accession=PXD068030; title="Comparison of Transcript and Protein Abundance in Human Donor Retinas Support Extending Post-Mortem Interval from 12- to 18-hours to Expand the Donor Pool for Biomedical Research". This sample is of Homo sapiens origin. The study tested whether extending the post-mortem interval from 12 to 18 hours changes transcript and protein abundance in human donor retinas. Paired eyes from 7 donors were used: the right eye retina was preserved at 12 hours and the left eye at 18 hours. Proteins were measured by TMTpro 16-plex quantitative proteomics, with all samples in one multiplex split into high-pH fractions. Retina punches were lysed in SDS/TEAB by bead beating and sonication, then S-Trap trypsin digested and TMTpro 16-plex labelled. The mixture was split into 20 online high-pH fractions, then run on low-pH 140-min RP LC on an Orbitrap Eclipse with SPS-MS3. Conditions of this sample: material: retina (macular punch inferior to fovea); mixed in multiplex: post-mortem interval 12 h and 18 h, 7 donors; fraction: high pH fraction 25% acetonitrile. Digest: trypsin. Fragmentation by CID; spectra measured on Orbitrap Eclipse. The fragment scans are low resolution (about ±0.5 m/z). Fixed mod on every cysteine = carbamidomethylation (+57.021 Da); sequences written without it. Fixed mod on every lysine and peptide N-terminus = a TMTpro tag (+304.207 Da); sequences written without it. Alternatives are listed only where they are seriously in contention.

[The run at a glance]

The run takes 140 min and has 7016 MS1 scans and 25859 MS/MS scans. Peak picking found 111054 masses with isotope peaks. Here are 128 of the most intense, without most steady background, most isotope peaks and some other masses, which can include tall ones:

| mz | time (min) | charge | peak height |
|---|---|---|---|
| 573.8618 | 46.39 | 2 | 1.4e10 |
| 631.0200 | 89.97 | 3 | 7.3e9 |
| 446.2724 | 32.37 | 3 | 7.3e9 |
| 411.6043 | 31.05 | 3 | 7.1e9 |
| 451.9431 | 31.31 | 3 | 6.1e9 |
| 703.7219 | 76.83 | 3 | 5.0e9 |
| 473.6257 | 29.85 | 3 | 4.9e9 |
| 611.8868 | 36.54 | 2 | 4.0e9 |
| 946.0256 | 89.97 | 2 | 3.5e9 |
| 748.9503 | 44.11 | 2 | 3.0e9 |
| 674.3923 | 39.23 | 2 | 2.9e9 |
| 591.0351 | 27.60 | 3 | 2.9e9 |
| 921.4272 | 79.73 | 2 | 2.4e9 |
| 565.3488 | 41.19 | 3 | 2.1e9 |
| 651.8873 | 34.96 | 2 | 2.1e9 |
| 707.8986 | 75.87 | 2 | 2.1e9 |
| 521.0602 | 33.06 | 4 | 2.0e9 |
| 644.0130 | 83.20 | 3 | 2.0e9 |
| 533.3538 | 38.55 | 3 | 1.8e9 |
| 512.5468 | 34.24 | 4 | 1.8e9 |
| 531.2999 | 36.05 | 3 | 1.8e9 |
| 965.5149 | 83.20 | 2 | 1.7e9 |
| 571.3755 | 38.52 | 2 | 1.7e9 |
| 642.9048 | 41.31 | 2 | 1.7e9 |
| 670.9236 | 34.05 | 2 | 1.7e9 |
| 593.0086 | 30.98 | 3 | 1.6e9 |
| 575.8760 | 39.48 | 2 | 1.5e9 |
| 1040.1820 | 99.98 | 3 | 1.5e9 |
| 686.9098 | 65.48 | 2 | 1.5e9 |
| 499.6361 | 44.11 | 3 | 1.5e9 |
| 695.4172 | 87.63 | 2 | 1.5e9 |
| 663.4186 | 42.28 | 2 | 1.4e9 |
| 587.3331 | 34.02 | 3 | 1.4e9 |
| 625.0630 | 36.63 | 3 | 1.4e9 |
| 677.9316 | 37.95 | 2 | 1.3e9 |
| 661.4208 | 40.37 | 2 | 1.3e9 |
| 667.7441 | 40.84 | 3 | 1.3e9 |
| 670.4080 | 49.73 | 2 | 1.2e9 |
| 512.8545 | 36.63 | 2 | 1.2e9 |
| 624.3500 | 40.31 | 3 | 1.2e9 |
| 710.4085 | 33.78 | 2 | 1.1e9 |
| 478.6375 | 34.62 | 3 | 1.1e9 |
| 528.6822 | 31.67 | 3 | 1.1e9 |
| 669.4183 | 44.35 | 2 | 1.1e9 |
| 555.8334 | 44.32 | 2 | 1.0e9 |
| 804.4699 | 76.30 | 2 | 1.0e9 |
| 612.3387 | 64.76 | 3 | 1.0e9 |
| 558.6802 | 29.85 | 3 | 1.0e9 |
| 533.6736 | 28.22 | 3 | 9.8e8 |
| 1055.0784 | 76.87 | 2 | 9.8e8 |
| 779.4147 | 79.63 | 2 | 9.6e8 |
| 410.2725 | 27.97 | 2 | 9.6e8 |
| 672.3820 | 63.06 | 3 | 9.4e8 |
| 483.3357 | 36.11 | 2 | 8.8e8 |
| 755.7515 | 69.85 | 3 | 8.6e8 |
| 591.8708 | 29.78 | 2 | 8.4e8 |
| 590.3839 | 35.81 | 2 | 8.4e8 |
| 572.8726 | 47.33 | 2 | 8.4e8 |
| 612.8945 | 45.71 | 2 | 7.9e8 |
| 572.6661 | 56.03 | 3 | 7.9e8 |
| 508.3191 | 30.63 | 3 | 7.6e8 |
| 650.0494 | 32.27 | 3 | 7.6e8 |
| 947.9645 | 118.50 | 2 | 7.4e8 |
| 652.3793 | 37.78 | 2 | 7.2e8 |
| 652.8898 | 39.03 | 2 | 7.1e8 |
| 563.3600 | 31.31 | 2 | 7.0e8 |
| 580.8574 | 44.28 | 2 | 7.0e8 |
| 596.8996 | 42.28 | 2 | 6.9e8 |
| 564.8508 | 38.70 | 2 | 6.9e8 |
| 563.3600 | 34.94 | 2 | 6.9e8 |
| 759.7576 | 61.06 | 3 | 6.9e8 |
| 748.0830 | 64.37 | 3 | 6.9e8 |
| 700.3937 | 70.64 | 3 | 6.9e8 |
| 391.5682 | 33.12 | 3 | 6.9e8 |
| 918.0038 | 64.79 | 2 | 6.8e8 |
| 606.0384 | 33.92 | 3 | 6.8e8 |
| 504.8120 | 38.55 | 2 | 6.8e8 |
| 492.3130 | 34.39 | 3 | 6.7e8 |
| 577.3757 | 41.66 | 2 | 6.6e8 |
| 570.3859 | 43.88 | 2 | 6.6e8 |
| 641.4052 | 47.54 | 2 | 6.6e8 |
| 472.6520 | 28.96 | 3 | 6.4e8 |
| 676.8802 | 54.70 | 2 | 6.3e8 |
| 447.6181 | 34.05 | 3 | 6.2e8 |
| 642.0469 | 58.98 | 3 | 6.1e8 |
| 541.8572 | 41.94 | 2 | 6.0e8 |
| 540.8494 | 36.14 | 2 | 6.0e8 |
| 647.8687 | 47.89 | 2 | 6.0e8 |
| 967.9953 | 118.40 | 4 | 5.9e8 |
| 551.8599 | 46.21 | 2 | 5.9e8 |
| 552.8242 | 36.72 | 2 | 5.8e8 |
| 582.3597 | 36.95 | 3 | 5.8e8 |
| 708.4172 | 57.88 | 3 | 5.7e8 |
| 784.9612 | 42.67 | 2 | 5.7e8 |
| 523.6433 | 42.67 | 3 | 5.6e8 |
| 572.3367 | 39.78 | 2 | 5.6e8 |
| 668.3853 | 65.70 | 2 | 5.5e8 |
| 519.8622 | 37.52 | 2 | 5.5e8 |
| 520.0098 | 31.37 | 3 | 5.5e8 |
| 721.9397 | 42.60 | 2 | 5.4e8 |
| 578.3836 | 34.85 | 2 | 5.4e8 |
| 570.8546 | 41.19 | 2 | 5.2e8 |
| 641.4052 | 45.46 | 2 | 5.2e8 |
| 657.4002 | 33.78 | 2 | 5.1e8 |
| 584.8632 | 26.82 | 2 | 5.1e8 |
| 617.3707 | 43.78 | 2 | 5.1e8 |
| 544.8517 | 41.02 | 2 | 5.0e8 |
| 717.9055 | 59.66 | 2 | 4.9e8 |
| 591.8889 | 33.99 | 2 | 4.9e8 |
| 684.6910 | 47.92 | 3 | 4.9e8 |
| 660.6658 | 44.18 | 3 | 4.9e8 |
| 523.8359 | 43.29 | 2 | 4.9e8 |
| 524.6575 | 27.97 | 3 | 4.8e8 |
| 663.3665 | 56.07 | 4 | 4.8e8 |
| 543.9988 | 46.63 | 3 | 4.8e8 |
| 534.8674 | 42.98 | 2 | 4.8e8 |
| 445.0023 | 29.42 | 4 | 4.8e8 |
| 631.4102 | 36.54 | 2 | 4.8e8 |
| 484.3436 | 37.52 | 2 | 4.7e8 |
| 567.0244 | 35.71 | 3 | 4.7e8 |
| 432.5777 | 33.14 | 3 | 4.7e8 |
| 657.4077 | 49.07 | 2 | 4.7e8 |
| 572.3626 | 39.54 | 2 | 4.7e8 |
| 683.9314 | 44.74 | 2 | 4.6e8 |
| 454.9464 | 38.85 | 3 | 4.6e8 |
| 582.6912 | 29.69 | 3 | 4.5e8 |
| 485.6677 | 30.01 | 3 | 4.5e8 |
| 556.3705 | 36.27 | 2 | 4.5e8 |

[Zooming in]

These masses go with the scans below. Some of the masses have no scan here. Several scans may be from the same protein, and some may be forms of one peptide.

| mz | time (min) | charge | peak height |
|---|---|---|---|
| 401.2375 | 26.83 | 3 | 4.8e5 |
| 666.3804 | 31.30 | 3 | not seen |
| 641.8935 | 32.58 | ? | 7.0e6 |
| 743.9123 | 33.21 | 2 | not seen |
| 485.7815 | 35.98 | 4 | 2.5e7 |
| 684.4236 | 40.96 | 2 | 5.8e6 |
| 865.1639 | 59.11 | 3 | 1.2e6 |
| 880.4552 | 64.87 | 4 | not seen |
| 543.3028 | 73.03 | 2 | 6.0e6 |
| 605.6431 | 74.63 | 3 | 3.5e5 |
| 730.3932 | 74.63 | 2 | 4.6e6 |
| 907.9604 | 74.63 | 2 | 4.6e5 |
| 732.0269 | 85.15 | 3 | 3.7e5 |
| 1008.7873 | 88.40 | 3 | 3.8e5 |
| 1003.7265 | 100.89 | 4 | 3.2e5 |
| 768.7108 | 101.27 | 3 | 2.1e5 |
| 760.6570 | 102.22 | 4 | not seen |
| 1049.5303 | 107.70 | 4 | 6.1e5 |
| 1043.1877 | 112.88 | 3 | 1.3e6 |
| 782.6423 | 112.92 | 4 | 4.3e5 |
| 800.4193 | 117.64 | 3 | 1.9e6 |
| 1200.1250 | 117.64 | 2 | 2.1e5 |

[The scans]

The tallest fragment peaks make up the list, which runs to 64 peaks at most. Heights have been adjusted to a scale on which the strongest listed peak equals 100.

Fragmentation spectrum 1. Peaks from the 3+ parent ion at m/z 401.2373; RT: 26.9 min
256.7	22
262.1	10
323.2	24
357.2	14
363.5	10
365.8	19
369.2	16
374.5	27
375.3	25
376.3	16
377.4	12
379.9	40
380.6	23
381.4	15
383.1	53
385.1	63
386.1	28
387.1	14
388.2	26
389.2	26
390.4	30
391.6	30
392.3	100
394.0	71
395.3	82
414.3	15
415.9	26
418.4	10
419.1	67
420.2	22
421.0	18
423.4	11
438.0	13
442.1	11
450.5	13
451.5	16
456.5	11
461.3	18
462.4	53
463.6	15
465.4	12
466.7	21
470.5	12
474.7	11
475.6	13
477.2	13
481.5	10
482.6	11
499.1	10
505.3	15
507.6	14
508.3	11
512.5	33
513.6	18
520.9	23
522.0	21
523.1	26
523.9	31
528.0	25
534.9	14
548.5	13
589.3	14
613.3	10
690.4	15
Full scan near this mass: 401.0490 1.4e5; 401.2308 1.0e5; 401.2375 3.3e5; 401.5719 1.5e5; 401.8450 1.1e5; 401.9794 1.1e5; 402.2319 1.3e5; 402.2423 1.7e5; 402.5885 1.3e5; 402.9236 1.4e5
Annotation:
262.1 → y2 +SR
512.5 → y4 +HL
256.7 → y4^2
613.3 → y5 +T
392.3 → y7^2 +LG
589.3 → b3 +NLG
690.4 → b4 +T
414.3 → b5^2 +H
395.3 → precursor-18^3
Putative peptide: NLGTHLSR (confidence 0.85)
From: Arf-GAP with GTPase, ANK repeat and PH domain-containing protein 1 (AGAP1, Q9UPQ3) (or a close relative)

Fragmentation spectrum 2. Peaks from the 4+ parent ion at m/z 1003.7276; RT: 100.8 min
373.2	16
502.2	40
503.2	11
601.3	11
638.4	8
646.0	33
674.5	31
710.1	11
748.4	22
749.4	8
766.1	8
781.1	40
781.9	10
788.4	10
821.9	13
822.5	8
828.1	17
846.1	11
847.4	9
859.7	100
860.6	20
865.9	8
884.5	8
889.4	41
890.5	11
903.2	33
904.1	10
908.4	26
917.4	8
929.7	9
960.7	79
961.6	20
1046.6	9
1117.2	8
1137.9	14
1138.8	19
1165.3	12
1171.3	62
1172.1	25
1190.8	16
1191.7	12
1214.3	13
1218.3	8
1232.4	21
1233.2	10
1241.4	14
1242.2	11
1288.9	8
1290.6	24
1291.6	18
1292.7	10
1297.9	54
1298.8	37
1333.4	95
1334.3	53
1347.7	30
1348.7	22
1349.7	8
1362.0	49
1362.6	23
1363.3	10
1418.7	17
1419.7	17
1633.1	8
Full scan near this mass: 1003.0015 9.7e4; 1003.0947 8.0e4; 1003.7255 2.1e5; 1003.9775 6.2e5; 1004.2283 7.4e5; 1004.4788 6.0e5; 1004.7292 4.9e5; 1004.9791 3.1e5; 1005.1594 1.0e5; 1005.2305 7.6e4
Annotation:
373.2 → y3 +PTR
502.2 → y4 +E
601.3 → y5 +V
748.4 → y6 +F
847.4 → y7 +V
1290.6 → y11
646.0 → y11^2
1347.7 → y12 +G
674.5 → y12^2
1418.7 → y13 +A
710.1 → y13^2
781.1 → b11^2
903.2 → b13^2 +PF
960.7 → b14^2 +D
1117.2 → b17^2 +PDT
1190.8 → b18^2 +F
1241.4 → b19^2 +T
1297.9 → b20^2 +I
1333.4 → b21^2 +A
1362.0 → b22^2 +G
1288.9 → b20-18^2
503.2 → y4 isotope
749.4 → y6 isotope
1291.6 → y11 isotope
1348.7 → y12 isotope
1419.7 → y13 isotope
Putative peptide: VGDEFHWVNGDPFDPDTFTIAGPGECVFVEPTR (confidence 0.90)
From: C-type lectin domain family 2 member L (CLEC2L, P0C7M8)

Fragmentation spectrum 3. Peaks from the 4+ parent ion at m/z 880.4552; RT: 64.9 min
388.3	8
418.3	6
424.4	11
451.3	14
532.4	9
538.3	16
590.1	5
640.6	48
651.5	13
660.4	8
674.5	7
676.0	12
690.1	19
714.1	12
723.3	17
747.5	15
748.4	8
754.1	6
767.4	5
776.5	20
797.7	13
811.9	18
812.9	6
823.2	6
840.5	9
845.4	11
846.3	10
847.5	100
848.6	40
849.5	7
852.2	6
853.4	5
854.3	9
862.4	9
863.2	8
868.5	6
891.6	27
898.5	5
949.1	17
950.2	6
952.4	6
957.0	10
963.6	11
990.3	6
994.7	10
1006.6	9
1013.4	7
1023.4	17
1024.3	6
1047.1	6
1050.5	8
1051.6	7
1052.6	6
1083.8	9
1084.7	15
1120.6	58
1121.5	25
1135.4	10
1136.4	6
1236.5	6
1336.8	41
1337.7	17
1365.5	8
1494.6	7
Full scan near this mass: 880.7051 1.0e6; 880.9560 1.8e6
Annotation:
451.3 → y1 +K
538.3 → y2 +S
651.5 → y3 +L
847.5 → y5 +PV
424.4 → y5^2
640.6 → y6^2 +K
690.1 → y7^2 +V
754.1 → y8^2 +Q
797.7 → y9^2 +S
949.1 → y12^2 +GDM
1013.4 → y14^2 +GA
676.0 → y14^3
418.3 → b1 +I
891.6 → b6
1006.6 → b7 +D
1135.4 → b8 +E
1236.5 → b9 +T
1365.5 → b10 +E
1494.6 → b11 +E
811.9 → b13^2 +GA
840.5 → b14^2 +G
963.6 → b16^2 +DM
1120.6 → b19^2 +SQV
1336.8 → b20^2 +K
767.4 → b12-18^2
776.5 → b5 or b12^2
848.6 → y5 isotope
1136.4 → b8 isotope
Putative peptide: IGDGEDDETEEGAGDMSQVKPVLSK (confidence 0.99)
From: C-Jun-amino-terminal kinase-interacting protein 3 (MAPK8IP3, Q9UPT6)

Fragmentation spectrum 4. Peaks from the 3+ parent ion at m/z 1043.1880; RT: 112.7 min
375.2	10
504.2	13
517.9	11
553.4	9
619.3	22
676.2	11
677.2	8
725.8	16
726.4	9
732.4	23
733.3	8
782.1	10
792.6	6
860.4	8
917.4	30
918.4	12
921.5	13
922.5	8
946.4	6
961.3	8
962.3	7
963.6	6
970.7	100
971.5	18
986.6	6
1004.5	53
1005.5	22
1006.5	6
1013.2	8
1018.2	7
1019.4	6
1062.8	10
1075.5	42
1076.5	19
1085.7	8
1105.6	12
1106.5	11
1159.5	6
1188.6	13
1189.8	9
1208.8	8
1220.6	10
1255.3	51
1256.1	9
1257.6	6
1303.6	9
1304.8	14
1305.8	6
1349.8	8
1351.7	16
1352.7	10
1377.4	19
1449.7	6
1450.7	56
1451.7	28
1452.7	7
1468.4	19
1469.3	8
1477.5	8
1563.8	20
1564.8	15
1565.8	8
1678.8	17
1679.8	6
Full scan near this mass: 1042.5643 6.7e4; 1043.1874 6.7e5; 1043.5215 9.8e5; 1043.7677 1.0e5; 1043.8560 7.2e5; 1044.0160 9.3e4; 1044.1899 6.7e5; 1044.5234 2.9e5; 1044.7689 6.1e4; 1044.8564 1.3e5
Annotation:
375.2 → y3 +SIR
504.2 → y4 +E
619.3 → y5 +D
732.4 → y6 +L
860.4 → y7 +Q
917.4 → y8 +G
1004.5 → y9 +S
1075.5 → y10 +A
1188.6 → y11 +I
1449.7 → y13 +NM(+15.99)
921.5 → b6
517.9 → b7^2 +I
1105.6 → b8 +A
553.4 → b8^2
1220.6 → b9 +D
1351.7 → b10 +M
1450.7 → b11 +V
1563.8 → b12 +L
1678.8 → b13 +D
970.7 → b15^2 +NM(+15.99)
1062.8 → b17^2 +IA
1255.3 → b21^2
1377.4 → b23^2 +DE
1477.5 → b25^2 +SI
986.6 → y9-18
1159.5 → y21-18^2
1018.2 → b16-18^2
1303.6 → b22-18^2
1468.4 → b25-18^2
725.8 → y13^2 or b11^2
733.3 → y6 isotope
918.4 → y8 isotope
922.5 → b6 isotope
1005.5 → y9 isotope
1076.5 → y10 isotope
1352.7 → b10 isotope
1451.7 → b11 isotope
1679.8 → b13 isotope
Putative peptide: ASTLDEIADMVLDNM(+15.99)IASGQLDESIR (confidence 0.99)
From: Isoform 6 of Sodium bicarbonate cotransporter 3 (SLC4A7, Q9Y6M7-6) (or a close relative)

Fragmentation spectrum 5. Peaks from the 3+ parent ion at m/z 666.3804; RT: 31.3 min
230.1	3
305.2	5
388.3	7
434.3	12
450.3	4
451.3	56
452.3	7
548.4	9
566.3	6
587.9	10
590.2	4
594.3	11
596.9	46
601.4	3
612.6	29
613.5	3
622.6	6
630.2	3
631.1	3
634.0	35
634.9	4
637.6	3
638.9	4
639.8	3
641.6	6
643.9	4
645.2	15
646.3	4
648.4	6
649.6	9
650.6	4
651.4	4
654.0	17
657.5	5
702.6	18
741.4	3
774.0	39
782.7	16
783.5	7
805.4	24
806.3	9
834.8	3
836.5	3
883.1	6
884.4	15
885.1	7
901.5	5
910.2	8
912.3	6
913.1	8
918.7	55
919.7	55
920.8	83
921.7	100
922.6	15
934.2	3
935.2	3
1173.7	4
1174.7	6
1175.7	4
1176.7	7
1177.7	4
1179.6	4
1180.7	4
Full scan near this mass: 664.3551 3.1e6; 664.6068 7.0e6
Annotation:
451.3 → y1 +K
596.9 → y5^2
654.0 → y6^2 +N
702.6 → y7^2 +P
782.7 → y8^2 +C
434.3 → b1 +E
594.3 → b2 +C
805.4 → b4 +PN
774.0 → b8^2
587.9 → y5-18^2
884.4 → b5-18
548.4 → y4^2 or y2-18
452.3 → y1 isotope
806.3 → b4 isotope
Putative peptide: ECPNPKPDK (confidence 0.99)
From: Semaphorin-7A (SEMA7A, O75326)

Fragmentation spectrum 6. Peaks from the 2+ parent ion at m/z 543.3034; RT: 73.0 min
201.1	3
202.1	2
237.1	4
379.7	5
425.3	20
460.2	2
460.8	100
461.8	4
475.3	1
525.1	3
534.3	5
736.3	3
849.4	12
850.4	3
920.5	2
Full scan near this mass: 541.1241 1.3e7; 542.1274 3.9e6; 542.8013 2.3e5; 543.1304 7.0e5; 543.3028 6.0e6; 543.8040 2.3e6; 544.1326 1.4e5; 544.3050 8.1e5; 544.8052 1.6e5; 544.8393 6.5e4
Annotation:
237.1 → y2 +AF
475.3 → b2 +AV
736.3 → b4 +TC
849.4 → b5 +I
920.5 → b6 +A
534.3 → precursor-18^2
850.4 → b5 isotope
Putative peptide: AVTCIAF (confidence 0.90)
From: Echinoderm microtubule-associated protein-like 1 (EML1, O00423)

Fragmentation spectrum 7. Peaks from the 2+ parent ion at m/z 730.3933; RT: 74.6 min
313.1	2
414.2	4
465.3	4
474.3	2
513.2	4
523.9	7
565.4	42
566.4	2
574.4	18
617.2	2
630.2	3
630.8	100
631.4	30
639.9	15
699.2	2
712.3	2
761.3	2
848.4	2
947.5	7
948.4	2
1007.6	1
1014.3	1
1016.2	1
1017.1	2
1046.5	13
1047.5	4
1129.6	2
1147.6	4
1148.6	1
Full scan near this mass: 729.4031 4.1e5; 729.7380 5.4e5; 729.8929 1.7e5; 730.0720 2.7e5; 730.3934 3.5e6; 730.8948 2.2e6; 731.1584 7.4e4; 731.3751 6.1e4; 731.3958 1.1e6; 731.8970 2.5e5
Annotation:
313.1 → y2 +MY
414.2 → y3 +T
513.2 → y4 +V
761.3 → b5
848.4 → b6 +S
947.5 → b7 +V
1046.5 → b8 +V
1147.6 → b9 +T
630.2 → b4-18
631.4 → b4-17
1129.6 → b9-18
948.4 → b7 isotope
1047.5 → b8 isotope
1148.6 → b9 isotope
Putative peptide: GQGTLSVVTMY (confidence 0.99)
From: Complement C3 (C3, P01024)

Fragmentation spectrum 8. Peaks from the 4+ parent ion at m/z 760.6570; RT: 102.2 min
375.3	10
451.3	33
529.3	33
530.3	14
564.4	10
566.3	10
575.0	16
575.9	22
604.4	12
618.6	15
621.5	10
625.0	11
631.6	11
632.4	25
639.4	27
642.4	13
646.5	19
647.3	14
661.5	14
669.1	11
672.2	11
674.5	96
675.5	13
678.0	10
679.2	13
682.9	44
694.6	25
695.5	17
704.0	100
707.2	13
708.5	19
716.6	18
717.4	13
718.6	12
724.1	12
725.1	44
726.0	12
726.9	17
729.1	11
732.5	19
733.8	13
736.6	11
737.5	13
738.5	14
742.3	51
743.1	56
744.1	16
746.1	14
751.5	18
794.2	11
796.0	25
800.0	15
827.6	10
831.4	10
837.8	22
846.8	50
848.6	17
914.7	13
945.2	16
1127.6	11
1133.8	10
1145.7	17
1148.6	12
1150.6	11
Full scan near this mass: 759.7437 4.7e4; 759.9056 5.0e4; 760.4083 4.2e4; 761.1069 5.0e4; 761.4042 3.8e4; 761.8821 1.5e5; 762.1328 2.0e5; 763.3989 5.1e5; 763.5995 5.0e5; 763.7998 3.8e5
Annotation: no assignments
Putative peptide: none found

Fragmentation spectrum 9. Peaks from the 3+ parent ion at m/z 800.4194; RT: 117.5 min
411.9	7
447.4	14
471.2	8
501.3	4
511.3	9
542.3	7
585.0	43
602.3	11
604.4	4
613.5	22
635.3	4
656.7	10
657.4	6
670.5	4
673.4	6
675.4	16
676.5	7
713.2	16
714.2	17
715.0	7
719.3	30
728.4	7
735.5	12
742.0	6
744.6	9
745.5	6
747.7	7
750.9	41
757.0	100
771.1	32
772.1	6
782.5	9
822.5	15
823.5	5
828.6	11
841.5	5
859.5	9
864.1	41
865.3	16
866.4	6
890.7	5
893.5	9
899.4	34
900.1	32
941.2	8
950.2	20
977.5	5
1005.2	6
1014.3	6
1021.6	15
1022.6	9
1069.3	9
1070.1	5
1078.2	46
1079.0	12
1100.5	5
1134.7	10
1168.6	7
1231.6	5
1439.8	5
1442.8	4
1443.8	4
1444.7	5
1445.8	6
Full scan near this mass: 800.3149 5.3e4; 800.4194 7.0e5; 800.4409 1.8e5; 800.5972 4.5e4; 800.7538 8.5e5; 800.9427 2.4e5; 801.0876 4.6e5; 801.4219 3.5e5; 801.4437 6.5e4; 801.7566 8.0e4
Annotation:
501.3 → y4
602.3 → y5 +T
673.4 → y6 +A
744.6 → y7 +A
859.5 → y8 +D
1231.6 → y12
604.4 → b3 +EVA
675.4 → b4 +A
822.5 → b5 +F
893.5 → b6 +A
447.4 → b6^2
1021.6 → b7 +Q
511.3 → b7^2
1168.6 → b8 +F
585.0 → b8^2
613.5 → b9^2 +G
656.7 → b10^2 +S
714.2 → b11^2 +D
771.1 → b12^2 +L
828.6 → b13^2 +D
864.1 → b14^2 +A
899.4 → b15^2 +A
950.2 → b16^2 +T
1014.3 → b17^2 +Q
1078.2 → b18^2 +Q
1134.7 → b19^2 +L
841.5 → y8-18
890.7 → b15-18^2
941.2 → b16-18^2
1005.2 → b17-18^2
1069.3 → b18-18^2
676.5 → b4 isotope
823.5 → b5 isotope
1022.6 → b7 isotope
Putative peptide: EVAAFAQFGSDLDAATQQLL (confidence 0.99)
From: ATP synthase F(1) complex subunit alpha, mitochondrial (ATP5F1A, P25705)

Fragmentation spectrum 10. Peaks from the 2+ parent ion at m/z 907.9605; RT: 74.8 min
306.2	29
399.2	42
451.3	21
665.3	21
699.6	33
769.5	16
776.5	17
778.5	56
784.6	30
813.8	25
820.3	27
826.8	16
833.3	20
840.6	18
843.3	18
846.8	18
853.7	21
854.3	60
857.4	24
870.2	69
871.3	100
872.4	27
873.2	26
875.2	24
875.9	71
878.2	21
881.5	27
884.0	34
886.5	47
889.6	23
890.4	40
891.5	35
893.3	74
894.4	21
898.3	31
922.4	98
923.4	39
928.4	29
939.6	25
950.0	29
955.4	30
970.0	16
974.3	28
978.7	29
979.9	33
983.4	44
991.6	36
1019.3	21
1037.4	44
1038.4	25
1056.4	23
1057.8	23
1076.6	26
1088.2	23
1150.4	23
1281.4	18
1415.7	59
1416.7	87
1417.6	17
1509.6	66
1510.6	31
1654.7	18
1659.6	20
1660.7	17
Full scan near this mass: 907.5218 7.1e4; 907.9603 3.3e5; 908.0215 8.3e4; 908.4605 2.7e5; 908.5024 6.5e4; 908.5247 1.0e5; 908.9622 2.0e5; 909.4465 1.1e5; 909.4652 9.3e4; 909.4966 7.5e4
Annotation:
306.2 → y2 +MR
922.4 → y8
1037.4 → y9 +N(+0.98)
778.5 → b4
893.3 → b5 +N(+0.98)
1281.4 → b9
1509.6 → b11 +LD
665.3 → b3 or y5
1150.4 → y10 or b8
894.4 → b5 isotope
923.4 → y8 isotope
1038.4 → y9 isotope
1510.6 → b11 isotope
Putative peptide: SCILN(+0.98)GTVMLDMR (confidence 0.98)
From: Isoform 6 of Sodium bicarbonate cotransporter 3 (SLC4A7, Q9Y6M7-6) (or a close relative)

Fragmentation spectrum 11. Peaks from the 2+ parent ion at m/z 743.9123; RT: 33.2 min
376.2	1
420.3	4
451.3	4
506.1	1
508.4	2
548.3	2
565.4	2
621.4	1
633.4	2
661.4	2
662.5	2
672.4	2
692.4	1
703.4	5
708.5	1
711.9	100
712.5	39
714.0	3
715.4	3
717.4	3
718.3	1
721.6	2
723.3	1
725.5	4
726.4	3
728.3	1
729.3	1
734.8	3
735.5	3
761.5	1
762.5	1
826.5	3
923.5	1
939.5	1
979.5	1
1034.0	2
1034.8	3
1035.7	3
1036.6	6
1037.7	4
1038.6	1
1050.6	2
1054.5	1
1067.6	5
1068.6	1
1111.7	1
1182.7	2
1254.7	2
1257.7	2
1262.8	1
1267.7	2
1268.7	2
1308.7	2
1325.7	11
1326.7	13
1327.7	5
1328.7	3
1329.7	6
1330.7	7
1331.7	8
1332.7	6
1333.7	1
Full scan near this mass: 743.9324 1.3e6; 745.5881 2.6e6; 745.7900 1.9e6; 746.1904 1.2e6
Annotation:
451.3 → y1 +K
565.4 → y2 +N
725.5 → y3 +C
826.5 → y4 +T
1067.6 → y6 +QL
420.3 → b1 +D
661.4 → b3 +QL
762.5 → b4 +T
1036.6 → b6 +CN
1050.6 → y6-17
1037.7 → b6 isotope
1068.6 → y6 isotope
Putative peptide: DQLTCNK (confidence 0.90)
From: Complement C3 (C3, P01024)

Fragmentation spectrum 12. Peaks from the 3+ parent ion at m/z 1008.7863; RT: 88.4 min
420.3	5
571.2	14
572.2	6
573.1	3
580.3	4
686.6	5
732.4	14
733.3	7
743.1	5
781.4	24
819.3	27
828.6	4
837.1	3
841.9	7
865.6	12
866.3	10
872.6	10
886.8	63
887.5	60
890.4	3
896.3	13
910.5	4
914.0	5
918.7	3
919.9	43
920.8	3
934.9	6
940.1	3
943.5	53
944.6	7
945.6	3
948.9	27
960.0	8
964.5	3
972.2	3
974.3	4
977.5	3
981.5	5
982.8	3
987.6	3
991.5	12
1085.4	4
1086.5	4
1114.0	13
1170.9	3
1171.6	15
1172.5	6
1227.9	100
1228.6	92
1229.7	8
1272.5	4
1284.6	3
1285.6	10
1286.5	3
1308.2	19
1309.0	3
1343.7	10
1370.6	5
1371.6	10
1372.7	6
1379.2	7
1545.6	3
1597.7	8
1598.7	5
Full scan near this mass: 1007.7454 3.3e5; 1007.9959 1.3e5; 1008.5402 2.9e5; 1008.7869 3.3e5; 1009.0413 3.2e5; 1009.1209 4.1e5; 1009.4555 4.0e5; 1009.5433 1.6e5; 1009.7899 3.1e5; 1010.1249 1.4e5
Annotation: no assignments
Putative peptide: no reliable match

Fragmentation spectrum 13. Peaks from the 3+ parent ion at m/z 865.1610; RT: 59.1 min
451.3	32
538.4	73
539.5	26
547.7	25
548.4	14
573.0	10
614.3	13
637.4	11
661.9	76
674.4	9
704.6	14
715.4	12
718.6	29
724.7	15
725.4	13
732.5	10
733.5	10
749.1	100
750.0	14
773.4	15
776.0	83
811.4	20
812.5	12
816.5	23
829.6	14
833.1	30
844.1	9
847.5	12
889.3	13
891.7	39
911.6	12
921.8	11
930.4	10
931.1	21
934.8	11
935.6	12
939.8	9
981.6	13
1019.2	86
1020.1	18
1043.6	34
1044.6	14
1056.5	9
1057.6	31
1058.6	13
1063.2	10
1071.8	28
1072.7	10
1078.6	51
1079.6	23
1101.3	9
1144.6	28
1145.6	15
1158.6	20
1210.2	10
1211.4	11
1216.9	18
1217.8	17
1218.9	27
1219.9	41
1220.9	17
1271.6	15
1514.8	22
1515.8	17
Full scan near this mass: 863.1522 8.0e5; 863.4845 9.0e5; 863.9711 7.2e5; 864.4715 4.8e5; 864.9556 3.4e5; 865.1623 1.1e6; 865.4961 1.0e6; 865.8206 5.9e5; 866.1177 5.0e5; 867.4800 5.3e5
Annotation:
451.3 → y1 +K
614.3 → y2 +Y
715.4 → y3 +T
816.5 → y4 +T
1043.6 → y6 +NI
1158.6 → y7 +N(+0.98)
1271.6 → y8 +I
661.9 → b6^2
718.6 → b7^2 +I
776.0 → b8^2 +N(+0.98)
833.1 → b9^2 +N
889.3 → b10^2 +I
911.6 → y5-18
931.1 → b11-18^2
981.6 → b12-18^2
1063.2 → b13-18^2
1044.6 → y6 isotope
Putative peptide: NKQDLDIN(+0.98)NITTYK (confidence 0.90) / NKQDLDINN(+0.98)ITTYK (confidence 0.05)
The doubt is over which residue is modified.
From: Calbindin (CALB1, P05937)

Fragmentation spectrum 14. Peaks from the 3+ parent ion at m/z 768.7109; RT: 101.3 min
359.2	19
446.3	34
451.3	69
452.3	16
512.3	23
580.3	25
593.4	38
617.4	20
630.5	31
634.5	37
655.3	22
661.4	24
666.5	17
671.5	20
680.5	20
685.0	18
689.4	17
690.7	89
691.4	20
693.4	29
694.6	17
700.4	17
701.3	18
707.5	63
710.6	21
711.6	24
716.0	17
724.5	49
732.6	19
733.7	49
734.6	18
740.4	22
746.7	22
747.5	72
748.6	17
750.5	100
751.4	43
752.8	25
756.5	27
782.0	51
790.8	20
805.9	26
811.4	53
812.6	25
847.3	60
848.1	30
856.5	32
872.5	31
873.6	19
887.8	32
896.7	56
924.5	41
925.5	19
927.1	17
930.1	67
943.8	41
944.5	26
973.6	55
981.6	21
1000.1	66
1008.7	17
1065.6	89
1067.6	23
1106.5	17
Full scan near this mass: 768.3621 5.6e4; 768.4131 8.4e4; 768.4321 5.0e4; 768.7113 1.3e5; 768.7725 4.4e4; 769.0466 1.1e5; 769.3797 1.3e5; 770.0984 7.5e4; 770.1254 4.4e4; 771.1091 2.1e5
Annotation:
359.2 → y3 +AIR
446.3 → y4 +S
593.4 → y5 +F
724.5 → y6 +M
811.4 → y7 +S
924.5 → y8 +L
580.3 → b2 +CD
693.4 → b3 +L
634.5 → b8^2
690.7 → b9^2 +I
747.5 → b10^2 +L
790.8 → b11^2 +S
856.5 → b12^2 +M
930.1 → b13^2 +F
973.6 → b14^2 +S
1065.6 → b16^2 +AI
782.0 → b11-18^2
1000.1 → b15-18^2
694.6 → b3 isotope
812.6 → y7 isotope
925.5 → y8 isotope
Putative peptide: CDLSNEEDILSMFSAIR (confidence 0.90)
From: Dehydrogenase/reductase SDR family member 11 (DHRS11, Q6UWP2)

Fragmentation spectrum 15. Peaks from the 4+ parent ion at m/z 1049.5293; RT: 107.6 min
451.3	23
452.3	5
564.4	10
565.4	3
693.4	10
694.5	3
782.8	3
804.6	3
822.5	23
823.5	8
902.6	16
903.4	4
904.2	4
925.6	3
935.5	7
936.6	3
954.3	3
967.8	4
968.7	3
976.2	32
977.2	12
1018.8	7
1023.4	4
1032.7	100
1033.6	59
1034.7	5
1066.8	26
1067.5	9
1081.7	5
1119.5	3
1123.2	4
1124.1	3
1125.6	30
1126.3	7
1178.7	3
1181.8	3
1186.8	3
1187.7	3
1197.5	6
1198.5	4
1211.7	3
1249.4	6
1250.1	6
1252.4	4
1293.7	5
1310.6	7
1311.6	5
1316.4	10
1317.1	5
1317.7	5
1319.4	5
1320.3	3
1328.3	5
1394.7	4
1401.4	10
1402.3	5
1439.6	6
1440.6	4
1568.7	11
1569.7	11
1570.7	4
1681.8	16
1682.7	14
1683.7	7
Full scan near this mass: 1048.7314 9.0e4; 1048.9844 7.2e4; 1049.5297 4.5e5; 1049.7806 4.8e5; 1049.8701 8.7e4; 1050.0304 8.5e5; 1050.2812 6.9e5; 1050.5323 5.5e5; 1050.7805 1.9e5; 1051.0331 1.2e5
Annotation:
451.3 → y1 +K
564.4 → y2 +L
693.4 → y3 +E
822.5 → y4 +E
935.5 → y5 +I
1178.7 → y7 +DQ
1293.7 → y8 +D
1394.7 → y9 +T
1066.8 → y16^2
1123.2 → y17^2 +L
902.6 → b13^2
976.2 → b14^2 +F
1032.7 → b15^2 +L
1316.4 → b20^2
1401.4 → b22^2 +GL
804.6 → y4-18
452.3 → y1 isotope
565.4 → y2 isotope
694.5 → y3 isotope
823.5 → y4 isotope
936.6 → y5 isotope
Putative peptide: LCSEMEELAEHGIFLPPNMQGLTDDQIEELK (confidence 0.99)
From: Cilia- and flagella-associated protein 298 (CFAP298, P57076)

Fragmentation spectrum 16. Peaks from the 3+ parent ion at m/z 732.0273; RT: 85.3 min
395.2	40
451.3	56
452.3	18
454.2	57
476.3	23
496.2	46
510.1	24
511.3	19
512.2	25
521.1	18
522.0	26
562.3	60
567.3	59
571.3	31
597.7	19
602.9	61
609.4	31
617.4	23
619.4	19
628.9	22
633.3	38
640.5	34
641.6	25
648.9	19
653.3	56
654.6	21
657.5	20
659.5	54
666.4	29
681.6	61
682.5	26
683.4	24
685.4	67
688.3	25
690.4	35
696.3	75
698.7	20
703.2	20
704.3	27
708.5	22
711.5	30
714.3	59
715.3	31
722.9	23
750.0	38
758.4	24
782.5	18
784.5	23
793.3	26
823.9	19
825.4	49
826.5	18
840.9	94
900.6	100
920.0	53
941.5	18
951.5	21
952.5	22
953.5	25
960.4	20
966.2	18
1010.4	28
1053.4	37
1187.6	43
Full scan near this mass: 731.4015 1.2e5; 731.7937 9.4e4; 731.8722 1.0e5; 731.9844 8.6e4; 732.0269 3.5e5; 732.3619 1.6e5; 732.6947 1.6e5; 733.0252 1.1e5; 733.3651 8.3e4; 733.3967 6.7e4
Annotation:
395.2 → y3 +GYR
496.2 → y4 +T
609.4 → y5 +L
696.3 → y6 +S
825.4 → y7 +E
1053.4 → y9 +DI
567.3 → b2 +FD
666.4 → b3 +V
941.5 → b5 +DC
628.9 → b8^2 +TVD
685.4 → b9^2 +I
750.0 → b10^2 +E
793.3 → b11^2 +S
900.6 → b13^2 +LT
1010.4 → b15^2 +GY
784.5 → b11-18^2
840.9 → b12-18^2
920.0 → b14-18^2
826.5 → y7 isotope
Putative peptide: FDVDCTVDIESLTGYR (confidence 0.99)
From: Volume-regulated anion channel subunit LRRC8A (LRRC8A, Q8IWT6)

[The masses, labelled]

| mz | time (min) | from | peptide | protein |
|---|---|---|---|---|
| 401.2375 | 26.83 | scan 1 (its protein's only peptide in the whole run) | NLGTHLSR | AGAP1 (or a close relative) (rests on one peptide) |
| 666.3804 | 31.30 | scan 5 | ECPNPKPDK | SEMA7A |
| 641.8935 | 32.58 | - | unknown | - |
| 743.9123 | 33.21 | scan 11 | DQLTCNK | C3 |
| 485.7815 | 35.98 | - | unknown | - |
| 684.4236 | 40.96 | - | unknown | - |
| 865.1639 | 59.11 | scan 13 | NKQDLDIN(+0.98)NITTYK (site uncertain) | CALB1 |
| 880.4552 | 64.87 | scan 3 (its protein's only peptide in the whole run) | IGDGEDDETEEGAGDMSQVKPVLSK | MAPK8IP3 (rests on one peptide) |
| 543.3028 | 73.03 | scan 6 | AVTCIAF | EML1 |
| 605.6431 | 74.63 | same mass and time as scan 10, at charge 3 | SCILN(+0.98)GTVMLDMR | SLC4A7 (or a close relative) |
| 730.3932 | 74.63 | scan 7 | GQGTLSVVTMY | C3 |
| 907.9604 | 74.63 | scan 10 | SCILN(+0.98)GTVMLDMR | SLC4A7 (or a close relative) |
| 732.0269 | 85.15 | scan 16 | FDVDCTVDIESLTGYR | LRRC8A |
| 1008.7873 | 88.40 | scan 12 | unknown | - |
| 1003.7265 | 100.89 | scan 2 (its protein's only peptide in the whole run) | VGDEFHWVNGDPFDPDTFTIAGPGECVFVEPTR | CLEC2L (rests on one peptide) |
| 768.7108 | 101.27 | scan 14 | CDLSNEEDILSMFSAIR | DHRS11 |
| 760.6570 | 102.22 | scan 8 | unknown | - |
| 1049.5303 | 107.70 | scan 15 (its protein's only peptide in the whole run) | LCSEMEELAEHGIFLPPNMQGLTDDQIEELK | CFAP298 (rests on one peptide) |
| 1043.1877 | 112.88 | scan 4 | ASTLDEIADMVLDNM(+15.99)IASGQLDESIR | SLC4A7 (or a close relative) |
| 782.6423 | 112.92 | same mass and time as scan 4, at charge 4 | ASTLDEIADMVLDNM(+15.99)IASGQLDESIR | SLC4A7 (or a close relative) |
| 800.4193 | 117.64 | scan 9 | EVAAFAQFGSDLDAATQQLL | ATP5F1A |
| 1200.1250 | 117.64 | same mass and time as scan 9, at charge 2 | EVAAFAQFGSDLDAATQQLL | ATP5F1A |

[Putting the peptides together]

- Scans 4 and 10: 2 peptides of Isoform 6 of Sodium bicarbonate cotransporter 3 (SLC4A7, Q9Y6M7-6). These scans cover residues 172-210 of its 1131 residues. Each could also come from a close relative.
- Scans 7 and 11: 2 peptides of Complement C3 (C3, P01024). These scans cover residues 1338-1348 and 1354-1360 of its 1663 residues.